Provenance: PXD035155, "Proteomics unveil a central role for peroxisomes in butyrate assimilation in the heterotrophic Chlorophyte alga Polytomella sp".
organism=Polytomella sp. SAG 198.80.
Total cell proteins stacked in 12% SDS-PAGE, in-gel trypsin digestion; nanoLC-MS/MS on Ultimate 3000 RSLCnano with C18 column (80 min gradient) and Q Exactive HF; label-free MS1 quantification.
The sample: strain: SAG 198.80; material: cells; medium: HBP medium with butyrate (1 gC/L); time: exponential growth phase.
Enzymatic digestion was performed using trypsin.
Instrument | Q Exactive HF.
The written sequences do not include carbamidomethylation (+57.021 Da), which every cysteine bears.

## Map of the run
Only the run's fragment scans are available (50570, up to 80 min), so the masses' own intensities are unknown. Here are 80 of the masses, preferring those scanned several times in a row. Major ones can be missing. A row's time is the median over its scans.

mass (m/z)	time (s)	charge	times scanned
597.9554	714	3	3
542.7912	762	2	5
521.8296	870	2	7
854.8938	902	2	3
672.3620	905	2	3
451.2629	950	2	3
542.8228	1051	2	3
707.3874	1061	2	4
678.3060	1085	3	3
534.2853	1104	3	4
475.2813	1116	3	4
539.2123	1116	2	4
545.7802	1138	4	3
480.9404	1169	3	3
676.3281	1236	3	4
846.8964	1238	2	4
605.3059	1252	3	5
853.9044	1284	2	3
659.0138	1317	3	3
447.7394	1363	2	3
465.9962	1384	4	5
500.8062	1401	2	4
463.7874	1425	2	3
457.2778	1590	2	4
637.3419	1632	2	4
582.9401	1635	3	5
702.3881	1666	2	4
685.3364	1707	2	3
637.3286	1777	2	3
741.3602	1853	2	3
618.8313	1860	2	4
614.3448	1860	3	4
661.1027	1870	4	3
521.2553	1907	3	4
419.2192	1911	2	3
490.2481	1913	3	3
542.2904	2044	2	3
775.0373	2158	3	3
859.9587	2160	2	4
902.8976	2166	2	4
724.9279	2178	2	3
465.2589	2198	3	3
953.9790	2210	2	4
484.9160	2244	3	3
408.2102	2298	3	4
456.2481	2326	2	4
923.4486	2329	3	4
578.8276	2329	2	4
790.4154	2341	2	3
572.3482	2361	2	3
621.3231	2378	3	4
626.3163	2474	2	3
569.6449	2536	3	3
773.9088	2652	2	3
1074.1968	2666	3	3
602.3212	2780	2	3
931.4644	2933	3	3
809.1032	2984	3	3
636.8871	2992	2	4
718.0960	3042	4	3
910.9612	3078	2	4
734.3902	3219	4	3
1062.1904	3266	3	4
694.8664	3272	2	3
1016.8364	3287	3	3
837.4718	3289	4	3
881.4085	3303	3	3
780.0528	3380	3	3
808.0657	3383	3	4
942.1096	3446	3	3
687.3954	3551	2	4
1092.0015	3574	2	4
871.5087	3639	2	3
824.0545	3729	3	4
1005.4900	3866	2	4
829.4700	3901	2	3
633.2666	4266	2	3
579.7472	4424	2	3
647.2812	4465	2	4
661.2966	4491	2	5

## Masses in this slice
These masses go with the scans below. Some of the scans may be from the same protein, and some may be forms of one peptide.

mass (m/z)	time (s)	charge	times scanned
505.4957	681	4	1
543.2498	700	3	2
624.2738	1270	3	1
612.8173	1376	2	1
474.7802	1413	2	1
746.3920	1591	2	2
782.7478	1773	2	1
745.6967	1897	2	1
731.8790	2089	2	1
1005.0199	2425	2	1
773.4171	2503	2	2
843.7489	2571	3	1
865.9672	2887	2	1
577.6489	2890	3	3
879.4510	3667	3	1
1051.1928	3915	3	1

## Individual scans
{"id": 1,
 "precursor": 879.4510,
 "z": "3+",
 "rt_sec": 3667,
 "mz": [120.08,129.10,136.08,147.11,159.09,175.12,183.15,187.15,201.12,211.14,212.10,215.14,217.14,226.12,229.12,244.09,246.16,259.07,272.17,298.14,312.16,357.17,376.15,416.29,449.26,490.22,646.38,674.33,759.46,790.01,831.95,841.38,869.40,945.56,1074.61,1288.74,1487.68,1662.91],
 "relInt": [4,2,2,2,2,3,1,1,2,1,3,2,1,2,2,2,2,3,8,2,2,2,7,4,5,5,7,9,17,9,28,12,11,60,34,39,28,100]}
Peak assignments: y1+ 147.11, y3+ 416.29, y5+ 646.38, y6+ 759.46, y8+ 945.56, y9+ 1074.61, y11+ 1288.74, y14+ 1662.91, y14++ 831.95, b2+ 229.12, b3+ 376.15, y1-H2O+ 129.10, a2+ 201.12, int(NP) 212.10, Y immonium 136.08, W immonium 159.09
Suggested sequence: VEM(ox)LANWNPNYTLESVLTELRK (high)

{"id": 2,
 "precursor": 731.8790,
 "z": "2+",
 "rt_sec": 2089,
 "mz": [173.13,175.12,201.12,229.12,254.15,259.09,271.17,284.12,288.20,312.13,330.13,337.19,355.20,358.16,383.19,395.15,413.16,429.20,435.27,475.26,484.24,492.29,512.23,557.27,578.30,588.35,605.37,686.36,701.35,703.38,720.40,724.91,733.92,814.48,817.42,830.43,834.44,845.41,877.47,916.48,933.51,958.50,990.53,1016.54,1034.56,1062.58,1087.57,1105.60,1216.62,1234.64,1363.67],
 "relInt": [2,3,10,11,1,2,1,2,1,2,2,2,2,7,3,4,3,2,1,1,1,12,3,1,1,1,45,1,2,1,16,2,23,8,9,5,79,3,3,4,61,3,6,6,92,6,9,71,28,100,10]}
Peak assignments: y1+ 175.12, y2+ 288.20, y3+ 435.27, y4+ 492.29, y5+ 605.37, y6+ 720.40, y7+ 834.44, y8+ 933.51, y9+ 1034.56, y10+ 1105.60, y11+ 1234.64, y12+ 1363.67, b2+ 229.12, b3+ 358.16, b4+ 429.20, y2-NH3+ 271.17, y4-NH3+ 475.26, y5-NH3+ 588.35, y6-NH3+ 703.38, y7-NH3+ 817.42, y8-NH3+ 916.48, y9-H2O+ 1016.54, y11-H2O+ 1216.62, b5-H2O+ 512.23, a2+ 201.12, int(EE) 259.09, int(EEA) 330.13
Suggested sequence: VEEATVNDLGFIR (very high)

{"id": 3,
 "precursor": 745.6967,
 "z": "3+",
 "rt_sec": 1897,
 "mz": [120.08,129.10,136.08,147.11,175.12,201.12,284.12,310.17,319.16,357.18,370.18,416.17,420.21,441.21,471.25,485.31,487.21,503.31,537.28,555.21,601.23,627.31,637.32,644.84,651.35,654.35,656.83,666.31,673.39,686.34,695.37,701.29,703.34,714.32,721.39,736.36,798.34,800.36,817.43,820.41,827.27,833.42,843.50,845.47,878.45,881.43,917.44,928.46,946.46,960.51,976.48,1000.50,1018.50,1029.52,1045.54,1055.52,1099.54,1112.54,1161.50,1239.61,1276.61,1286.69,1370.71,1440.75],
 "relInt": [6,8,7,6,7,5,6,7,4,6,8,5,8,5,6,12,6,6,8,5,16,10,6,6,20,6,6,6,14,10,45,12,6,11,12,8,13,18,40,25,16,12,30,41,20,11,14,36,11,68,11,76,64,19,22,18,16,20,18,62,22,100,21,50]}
Peak assignments: y1+ 147.11, y5+ 503.31, y9+ 845.47, y10+ 960.51, y14++ 644.84, y20++ 946.46, b13+ 1161.50, y1-H2O+ 129.10, y5-H2O+ 485.31
Suggested sequence: GAVDGTTDTQSGAIDGGDLTAALK with an M+1 precursor (high)

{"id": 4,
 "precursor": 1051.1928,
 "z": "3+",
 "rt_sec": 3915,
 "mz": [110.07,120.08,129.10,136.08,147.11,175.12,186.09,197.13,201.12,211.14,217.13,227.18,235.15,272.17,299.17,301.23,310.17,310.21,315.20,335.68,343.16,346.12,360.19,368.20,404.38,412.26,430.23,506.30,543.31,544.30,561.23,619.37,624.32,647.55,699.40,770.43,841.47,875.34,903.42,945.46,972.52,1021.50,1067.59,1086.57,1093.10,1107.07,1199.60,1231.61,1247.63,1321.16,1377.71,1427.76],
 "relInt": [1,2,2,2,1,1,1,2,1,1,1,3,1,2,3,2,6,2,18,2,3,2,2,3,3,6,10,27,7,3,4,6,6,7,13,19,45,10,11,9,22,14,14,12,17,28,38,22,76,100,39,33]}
Peak assignments: y1+ 147.11, y3+ 315.20, y4+ 430.23, y5+ 543.31, y7+ 699.40, y8+ 770.43, y9+ 841.47, y10+ 972.52, y14+ 1427.76, b2+ 227.18, b4+ 412.26, b12+ 1247.63, y1-H2O+ 129.10, y2-NH3+ 201.12, y11-H2O+ 1067.59, int(GQ) 186.09, int(LGQ) 299.17, int(VQD) 343.16, int(TDE) 346.12, F immonium 120.08, Y immonium 136.08
Suggested sequence: LLGQPFSVGYNAMTDEVQDLMAAGVIDPAK with an M+1 precursor (high)

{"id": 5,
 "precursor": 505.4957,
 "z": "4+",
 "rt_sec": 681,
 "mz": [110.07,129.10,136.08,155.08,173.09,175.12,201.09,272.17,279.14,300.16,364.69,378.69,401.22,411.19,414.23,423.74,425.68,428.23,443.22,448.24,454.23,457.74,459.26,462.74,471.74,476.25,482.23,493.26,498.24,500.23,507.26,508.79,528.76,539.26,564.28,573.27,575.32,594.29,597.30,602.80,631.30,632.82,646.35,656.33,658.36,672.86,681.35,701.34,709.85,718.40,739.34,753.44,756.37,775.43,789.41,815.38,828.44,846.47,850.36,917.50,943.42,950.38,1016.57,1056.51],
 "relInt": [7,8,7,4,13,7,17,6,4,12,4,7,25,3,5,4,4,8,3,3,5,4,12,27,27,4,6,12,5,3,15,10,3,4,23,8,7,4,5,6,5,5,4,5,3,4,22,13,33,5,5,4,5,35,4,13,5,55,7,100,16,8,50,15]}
Peak assignments: y1+ 175.12, y3+ 401.22, y4+ 564.28, y5+ 701.34, y6+ 815.38, y7+ 943.42, y8+ 1056.51, y8++ 528.76, y13+++ 573.27, b7+ 850.36, b7++ 425.68, b8++ 482.23, b10++ 602.80, b10-NH3++ 594.29, H immonium 110.07, Y immonium 136.08
Suggested sequence: TSLHCNHILQNHYPER (very high)

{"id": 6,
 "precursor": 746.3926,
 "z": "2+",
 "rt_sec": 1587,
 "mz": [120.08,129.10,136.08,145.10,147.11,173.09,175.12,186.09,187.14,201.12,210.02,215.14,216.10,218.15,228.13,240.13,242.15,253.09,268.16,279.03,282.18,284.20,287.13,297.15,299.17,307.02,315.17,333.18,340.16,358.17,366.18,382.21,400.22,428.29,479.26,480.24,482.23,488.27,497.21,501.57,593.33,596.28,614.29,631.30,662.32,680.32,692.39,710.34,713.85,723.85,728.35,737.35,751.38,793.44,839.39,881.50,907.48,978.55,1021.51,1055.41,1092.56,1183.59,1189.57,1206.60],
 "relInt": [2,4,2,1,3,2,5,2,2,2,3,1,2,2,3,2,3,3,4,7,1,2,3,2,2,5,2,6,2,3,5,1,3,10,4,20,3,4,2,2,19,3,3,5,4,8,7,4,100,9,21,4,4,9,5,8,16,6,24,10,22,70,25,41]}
Peak assignments: y1+ 147.11, y3+ 333.18, y4+ 480.24, y5+ 593.33, y6+ 692.39, y7+ 793.44, y8+ 907.48, y10+ 1092.56, y11+ 1206.60, b2+ 173.09, b4+ 400.22, y1-H2O+ 129.10, y3-H2O+ 315.17, y11-NH3+ 1189.57, b3-H2O+ 268.16, b4-H2O+ 382.21, a2+ 145.10, int(INA) 299.17, F immonium 120.08
Suggested sequence: ATINANNTVLFADK (very high)

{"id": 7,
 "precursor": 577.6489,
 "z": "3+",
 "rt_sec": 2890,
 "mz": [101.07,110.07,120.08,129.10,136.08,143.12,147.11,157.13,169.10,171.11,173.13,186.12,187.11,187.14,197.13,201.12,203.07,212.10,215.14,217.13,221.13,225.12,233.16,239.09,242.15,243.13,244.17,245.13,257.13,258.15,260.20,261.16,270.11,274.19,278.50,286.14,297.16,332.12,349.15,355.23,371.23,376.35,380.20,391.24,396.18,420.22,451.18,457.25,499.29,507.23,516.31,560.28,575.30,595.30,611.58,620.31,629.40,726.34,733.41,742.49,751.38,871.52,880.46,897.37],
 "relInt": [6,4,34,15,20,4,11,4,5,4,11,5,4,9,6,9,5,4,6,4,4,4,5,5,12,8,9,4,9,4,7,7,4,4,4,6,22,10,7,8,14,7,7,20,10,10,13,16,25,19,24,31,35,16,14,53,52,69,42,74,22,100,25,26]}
Peak assignments: y1+ 147.11, y2+ 260.20, y4+ 516.31, y5+ 629.40, y6+ 742.49, y7+ 871.52, b2+ 203.07, b4+ 451.18, y1-H2O+ 129.10, y3-NH3+ 371.23, y4-NH3+ 499.29, b3-H2O+ 332.12, int(PAQ) 297.16, int(LIQ) 355.23, Q immonium 101.07, F immonium 120.08
Suggested sequence: DSFTPAQLELIQQLK (very high)

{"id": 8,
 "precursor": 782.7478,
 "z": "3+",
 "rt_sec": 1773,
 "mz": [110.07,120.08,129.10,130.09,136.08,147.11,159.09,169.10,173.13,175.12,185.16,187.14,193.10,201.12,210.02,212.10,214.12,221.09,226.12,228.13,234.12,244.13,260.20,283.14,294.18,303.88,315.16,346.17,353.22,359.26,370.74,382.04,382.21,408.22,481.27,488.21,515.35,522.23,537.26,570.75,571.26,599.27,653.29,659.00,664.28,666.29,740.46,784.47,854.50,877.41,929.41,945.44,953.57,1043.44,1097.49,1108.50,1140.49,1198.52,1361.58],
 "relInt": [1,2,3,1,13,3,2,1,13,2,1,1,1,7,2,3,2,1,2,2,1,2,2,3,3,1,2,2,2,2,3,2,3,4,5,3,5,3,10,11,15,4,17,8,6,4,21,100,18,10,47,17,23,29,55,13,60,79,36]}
Peak assignments: y1+ 147.11, y2+ 260.20, y3+ 359.26, y5+ 515.35, y7+ 740.46, y7++ 370.74, y8+ 854.50, y9+ 953.57, b9+ 945.44, b10+ 1108.50, y1-H2O+ 129.10, y1-NH3+ 130.09, Y immonium 136.08
Suggested sequence: KWENSGSVGYAGGVVNPQGVVLK with an M+1 precursor (high)

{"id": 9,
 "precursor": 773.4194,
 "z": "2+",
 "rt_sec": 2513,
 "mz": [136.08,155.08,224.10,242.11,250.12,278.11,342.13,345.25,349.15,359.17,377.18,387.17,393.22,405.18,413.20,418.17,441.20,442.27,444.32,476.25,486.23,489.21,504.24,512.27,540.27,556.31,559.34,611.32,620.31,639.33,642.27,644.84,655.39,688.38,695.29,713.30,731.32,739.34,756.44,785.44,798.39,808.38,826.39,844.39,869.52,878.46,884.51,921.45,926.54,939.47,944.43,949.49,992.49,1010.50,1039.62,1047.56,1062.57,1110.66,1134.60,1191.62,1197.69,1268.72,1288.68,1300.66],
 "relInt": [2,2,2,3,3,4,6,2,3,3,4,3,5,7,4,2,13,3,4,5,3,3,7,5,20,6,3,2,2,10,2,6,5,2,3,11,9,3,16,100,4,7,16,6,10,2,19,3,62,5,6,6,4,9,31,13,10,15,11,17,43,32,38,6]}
Peak assignments: y5+ 556.31, y6+ 655.39, y7+ 756.44, y8+ 869.52, y9+ 926.54, y10+ 1039.62, y11+ 1110.66, y12+ 1197.69, y13+ 1268.72, b2+ 278.11, b3+ 349.15, b6+ 620.31, b4-H2O+ 418.17, b5-H2O+ 489.21, a2+ 250.12, Y immonium 136.08
Suggested sequence: NYASALGLTVNPLGR (very high)

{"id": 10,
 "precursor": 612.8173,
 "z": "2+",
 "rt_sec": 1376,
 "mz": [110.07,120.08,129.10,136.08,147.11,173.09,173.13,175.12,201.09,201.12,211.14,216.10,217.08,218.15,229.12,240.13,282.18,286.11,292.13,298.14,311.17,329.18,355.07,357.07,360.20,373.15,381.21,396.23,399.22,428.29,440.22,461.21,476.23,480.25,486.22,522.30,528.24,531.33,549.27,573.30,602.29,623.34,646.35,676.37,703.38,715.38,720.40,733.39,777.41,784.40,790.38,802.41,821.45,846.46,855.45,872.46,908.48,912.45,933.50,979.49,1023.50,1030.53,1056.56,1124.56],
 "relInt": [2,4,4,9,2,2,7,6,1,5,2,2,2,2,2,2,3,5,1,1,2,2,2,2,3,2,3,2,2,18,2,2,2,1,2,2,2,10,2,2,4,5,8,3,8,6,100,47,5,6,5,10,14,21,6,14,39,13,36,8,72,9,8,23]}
Peak assignments: y1+ 175.12, y5+ 531.33, y6+ 646.35, y7+ 733.39, y8+ 846.46, y9+ 933.50, b3+ 292.13, y7-H2O+ 715.38, Y immonium 136.08
Suggested sequence: GAYSISDAVSVR (very high)

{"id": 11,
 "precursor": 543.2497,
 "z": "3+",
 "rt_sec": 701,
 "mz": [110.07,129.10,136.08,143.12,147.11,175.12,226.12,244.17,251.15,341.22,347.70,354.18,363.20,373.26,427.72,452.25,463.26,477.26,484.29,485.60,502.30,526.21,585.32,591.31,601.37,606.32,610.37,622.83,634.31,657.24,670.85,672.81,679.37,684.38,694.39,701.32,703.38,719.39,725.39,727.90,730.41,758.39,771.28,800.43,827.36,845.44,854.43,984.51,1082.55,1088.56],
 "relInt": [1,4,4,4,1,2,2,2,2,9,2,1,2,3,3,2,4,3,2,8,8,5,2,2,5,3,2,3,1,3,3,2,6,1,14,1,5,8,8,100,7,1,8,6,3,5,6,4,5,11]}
Peak assignments: y1+ 147.11, y2+ 244.17, y3+ 341.22, y6+ 694.39, y6++ 347.70, b2+ 251.15, b4+ 526.21, b5+ 657.24, y1-H2O+ 129.10, y4-NH3+ 452.25, H immonium 110.07, Y immonium 136.08
Suggested sequence: LHCDMNYPQQPPK (very high)
Likely co-fragmented peptide: AVPIRKDDEVEVVR (3+, m/z 542.31): y1+ 175.12, y3+ 373.26, y4+ 502.30, y5+ 601.37, y6+ 730.41, y7+ 845.44, y9+ 1088.56

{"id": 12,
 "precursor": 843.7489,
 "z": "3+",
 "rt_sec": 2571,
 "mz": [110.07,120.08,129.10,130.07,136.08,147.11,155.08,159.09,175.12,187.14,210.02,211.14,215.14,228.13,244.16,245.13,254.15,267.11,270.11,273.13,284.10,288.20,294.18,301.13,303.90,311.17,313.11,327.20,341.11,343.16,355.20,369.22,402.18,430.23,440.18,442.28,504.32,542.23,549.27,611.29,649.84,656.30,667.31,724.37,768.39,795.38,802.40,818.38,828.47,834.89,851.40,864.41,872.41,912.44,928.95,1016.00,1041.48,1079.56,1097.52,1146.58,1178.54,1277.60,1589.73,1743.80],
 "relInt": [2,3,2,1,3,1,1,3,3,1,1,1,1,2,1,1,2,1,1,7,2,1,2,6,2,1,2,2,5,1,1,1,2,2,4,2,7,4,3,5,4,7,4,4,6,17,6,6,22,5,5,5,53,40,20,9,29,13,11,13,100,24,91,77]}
Peak assignments: y1+ 175.12, y2+ 288.20, y4+ 611.29, y5+ 724.37, y7+ 912.44, y8+ 1041.48, y9+ 1178.54, y10+ 1277.60, y13+ 1589.73, y13++ 795.38, y15+ 1743.80, y15++ 872.41, y16++ 928.95, b2+ 301.13, b3+ 402.18, y14-H2O++ 834.89, b2-NH3+ 284.10, b5-H2O+ 542.23, b6-NH3+ 656.30, b7-H2O+ 768.39, a2+ 273.13, int(GP) 155.08, int(TI-CO) 187.14, int(TI) 215.14, int(HE) 267.11, int(PNTVH) 549.27, H immonium 110.07, Y immonium 136.08, W immonium 159.09
Suggested sequence: NWTGTIIGPPNTVHEGMIYCLR (very high)

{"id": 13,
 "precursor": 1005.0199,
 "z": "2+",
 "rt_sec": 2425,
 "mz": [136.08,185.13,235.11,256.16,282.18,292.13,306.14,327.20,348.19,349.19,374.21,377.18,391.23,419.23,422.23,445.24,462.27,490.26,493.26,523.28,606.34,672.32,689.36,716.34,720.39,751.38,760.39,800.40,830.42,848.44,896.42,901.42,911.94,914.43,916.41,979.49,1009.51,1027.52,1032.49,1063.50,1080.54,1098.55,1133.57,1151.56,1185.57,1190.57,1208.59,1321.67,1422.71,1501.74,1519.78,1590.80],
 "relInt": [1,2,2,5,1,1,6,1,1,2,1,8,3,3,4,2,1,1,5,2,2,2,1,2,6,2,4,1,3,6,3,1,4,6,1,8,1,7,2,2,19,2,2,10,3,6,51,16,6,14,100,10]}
Peak assignments: y4+ 422.23, y5+ 493.26, y6+ 606.34, y7+ 720.39, y8+ 848.44, y9+ 979.49, y10+ 1080.54, y11+ 1151.56, y12+ 1208.59, y13+ 1321.67, y14+ 1422.71, y15+ 1519.78, y15++ 760.39, y16+ 1590.80, b2+ 185.13, b3+ 256.16, b4+ 419.23, b5+ 490.26, y10-NH3+ 1063.50, y11-H2O+ 1133.57, y12-H2O+ 1190.57, y15-H2O+ 1501.74, y15-H2O++ 751.38, a4+ 391.23, a5+ 462.27, int(AY) 235.11, int(AAY) 306.14, int(AAYA) 377.18, Y immonium 136.08
Suggested sequence: IAAYAPTLGATMQNIASSTK (very high)

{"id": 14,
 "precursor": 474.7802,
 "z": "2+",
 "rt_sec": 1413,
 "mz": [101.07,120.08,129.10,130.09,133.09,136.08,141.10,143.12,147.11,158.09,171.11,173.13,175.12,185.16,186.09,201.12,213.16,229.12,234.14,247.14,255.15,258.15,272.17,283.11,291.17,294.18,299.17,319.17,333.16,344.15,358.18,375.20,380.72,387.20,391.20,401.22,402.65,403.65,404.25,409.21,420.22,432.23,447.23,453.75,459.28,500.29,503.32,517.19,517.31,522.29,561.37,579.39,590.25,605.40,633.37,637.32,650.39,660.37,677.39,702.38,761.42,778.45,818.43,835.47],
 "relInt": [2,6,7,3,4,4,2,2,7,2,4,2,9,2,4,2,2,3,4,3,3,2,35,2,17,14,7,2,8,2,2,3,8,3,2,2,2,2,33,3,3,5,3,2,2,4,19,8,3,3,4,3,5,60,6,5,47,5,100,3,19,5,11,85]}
Peak assignments: y1+ 147.11, y2+ 234.14, y3+ 291.17, y4+ 404.25, y5+ 503.32, y6+ 650.39, y7+ 778.45, y8+ 835.47, b2+ 171.11, b3+ 299.17, y1-H2O+ 129.10, y1-NH3+ 130.09, y6-NH3+ 633.37, y7-NH3+ 761.42, y7-H2O++ 380.72, y8-NH3+ 818.43, a2+ 143.12, int(GQ-CO) 158.09, int(VL-CO) 185.16, int(GQ) 186.09, int(VL) 213.16, int(FV) 247.14, int(LGS) 258.15, int(GQF) 333.16, int(QFV) 375.20, int(GQFV) 432.23, Q immonium 101.07, F immonium 120.08
Suggested sequence: LGQFVLGSK (very high)

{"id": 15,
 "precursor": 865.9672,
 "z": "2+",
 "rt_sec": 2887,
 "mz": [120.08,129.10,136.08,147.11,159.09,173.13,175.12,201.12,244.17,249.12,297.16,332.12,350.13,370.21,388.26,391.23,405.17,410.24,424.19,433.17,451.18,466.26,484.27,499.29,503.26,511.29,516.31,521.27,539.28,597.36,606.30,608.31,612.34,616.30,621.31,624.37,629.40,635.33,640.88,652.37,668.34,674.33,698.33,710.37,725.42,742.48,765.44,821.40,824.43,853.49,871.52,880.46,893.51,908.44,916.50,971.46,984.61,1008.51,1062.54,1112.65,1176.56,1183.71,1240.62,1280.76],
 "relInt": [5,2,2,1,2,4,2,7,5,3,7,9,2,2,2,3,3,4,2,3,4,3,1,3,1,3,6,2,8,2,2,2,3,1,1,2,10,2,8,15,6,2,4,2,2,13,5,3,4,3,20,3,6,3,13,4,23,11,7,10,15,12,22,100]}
The same neutral mass as scan 7, at another charge and at about the same time. The peaks in common include that scan's b4+, y1+, y4+, y5+, y6+ and y7+.
Peak assignments: y1+ 147.11, y3+ 388.26, y4+ 516.31, y5+ 629.40, y6+ 742.48, y7+ 871.52, y8+ 984.61, y10+ 1183.71, y11+ 1280.76, y11++ 640.88, b3+ 350.13, b4+ 451.18, y1-H2O+ 129.10, y4-NH3+ 499.29, b3-H2O+ 332.12, b4-H2O+ 433.17, int(FT) 249.12, int(PAQ) 297.16, int(IQQ) 370.21, int(PAQL) 410.24, int(QLEL) 484.27, int(PAQLE) 539.28, int(PAQLEL) 652.37, F immonium 120.08
Suggested sequence: DSFTPAQLELIQQLK (very high)

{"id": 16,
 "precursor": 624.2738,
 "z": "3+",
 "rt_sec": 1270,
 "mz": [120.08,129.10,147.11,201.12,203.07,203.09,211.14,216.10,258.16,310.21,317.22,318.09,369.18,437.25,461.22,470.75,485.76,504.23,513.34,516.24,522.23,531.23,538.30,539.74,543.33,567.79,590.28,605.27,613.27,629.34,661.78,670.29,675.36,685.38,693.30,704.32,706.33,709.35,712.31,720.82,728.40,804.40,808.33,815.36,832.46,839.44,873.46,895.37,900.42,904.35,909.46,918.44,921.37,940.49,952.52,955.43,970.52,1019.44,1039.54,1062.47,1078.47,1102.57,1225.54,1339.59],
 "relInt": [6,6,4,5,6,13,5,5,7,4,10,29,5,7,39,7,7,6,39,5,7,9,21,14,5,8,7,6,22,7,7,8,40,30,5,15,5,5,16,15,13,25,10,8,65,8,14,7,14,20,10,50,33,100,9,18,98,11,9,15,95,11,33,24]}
Peak assignments: y3+ 437.25, y4+ 538.30, y5+ 675.36, y6+ 804.40, y7+ 918.44, y8+ 1078.47, y8++ 539.74, y9+ 1225.54, y9++ 613.27, y10+ 1339.59, y10++ 670.29, y11++ 720.82, b2+ 203.07, b3+ 318.09, y8-NH3++ 531.23, y10-NH3++ 661.78, y11-NH3++ 712.31, F immonium 120.08
Suggested sequence: SDDLTNFCNEHTYVR (very high)

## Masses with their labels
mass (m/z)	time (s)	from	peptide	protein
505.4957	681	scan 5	TSLHCNHILQNHYPER	CRAL-TRIO domain-containing protein (A0A7S0VLS0)
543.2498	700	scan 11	LHCDMNYPQQPPK	UBC core domain-containing protein (A0A7S0V6M8)
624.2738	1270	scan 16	SDDLTNFCNEHTYVR	CRAL-TRIO domain-containing protein (A0A7S0VLS0)
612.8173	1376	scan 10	GAYSISDAVSVR	J domain-containing protein (A0A7S0UUC3)
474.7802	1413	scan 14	LGQFVLGSK	Uncharacterized protein (A0A7S0UXZ8)
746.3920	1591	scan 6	ATINANNTVLFADK	Uncharacterized protein (A0A7S0VAL2)
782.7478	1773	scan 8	KWENSGSVGYAGGVVNPQGVVLK with an M+1 precursor	J domain-containing protein (A0A7S0UUC3)
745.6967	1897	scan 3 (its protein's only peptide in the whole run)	GAVDGTTDTQSGAIDGGDLTAALK with an M+1 precursor	Brix domain-containing protein (A0A7S0V488) (rests on one peptide)
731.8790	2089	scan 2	VEEATVNDLGFIR	Uncharacterized protein (A0A7S0VAL2)
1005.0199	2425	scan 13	IAAYAPTLGATMQNIASSTK	Uncharacterized protein (A0A7S0UXZ8)
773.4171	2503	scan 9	NYASALGLTVNPLGR	Uncharacterized protein (A0A7S0UXZ8)
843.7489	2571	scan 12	NWTGTIIGPPNTVHEGMIYCLR	UBC core domain-containing protein (A0A7S0V6M8)
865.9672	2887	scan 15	DSFTPAQLELIQQLK	CRAL-TRIO domain-containing protein (A0A7S0VLS0)
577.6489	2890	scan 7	DSFTPAQLELIQQLK	CRAL-TRIO domain-containing protein (A0A7S0VLS0)
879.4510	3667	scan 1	VEM(ox)LANWNPNYTLESVLTELRK	UBC core domain-containing protein (A0A7S0V6M8)
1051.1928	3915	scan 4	LLGQPFSVGYNAMTDEVQDLMAAGVIDPAK with an M+1 precursor	Uncharacterized protein (A0A7S0VAL2)

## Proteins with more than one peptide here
- Scans 1, 11 and 12: 3 peptides of UBC core domain-containing protein (PPAR00522_LOCUS13827, A0A7S0V6M8, Polytomella parva). These scans cover residues 56-90 and 114-135 of its 153 residues.
- Scans 2, 4 and 6: 3 peptides of Uncharacterized protein (PPAR00522_LOCUS17407, A0A7S0VAL2, Polytomella parva). These scans cover residues 333-345, 347-360 and 496-525 of its 580 residues.
- Scans 5, 7, 15 and 16: 3 peptides of CRAL-TRIO domain-containing protein (PPAR00522_LOCUS22163, A0A7S0VLS0, Polytomella parva). These scans cover residues 6-20, 30-44 and 160-175 of its 330 residues.
- Scans 8 and 10: 2 peptides of J domain-containing protein (PPAR00522_LOCUS3161, A0A7S0UUC3, Polytomella parva). These scans cover residues 291-302 and 321-343 of its 814 residues.
- Scans 9, 13 and 14: 3 peptides of Uncharacterized protein (PPAR00522_LOCUS11476, A0A7S0UXZ8, Polytomella parva). These scans cover residues 367-410 of its 835 residues.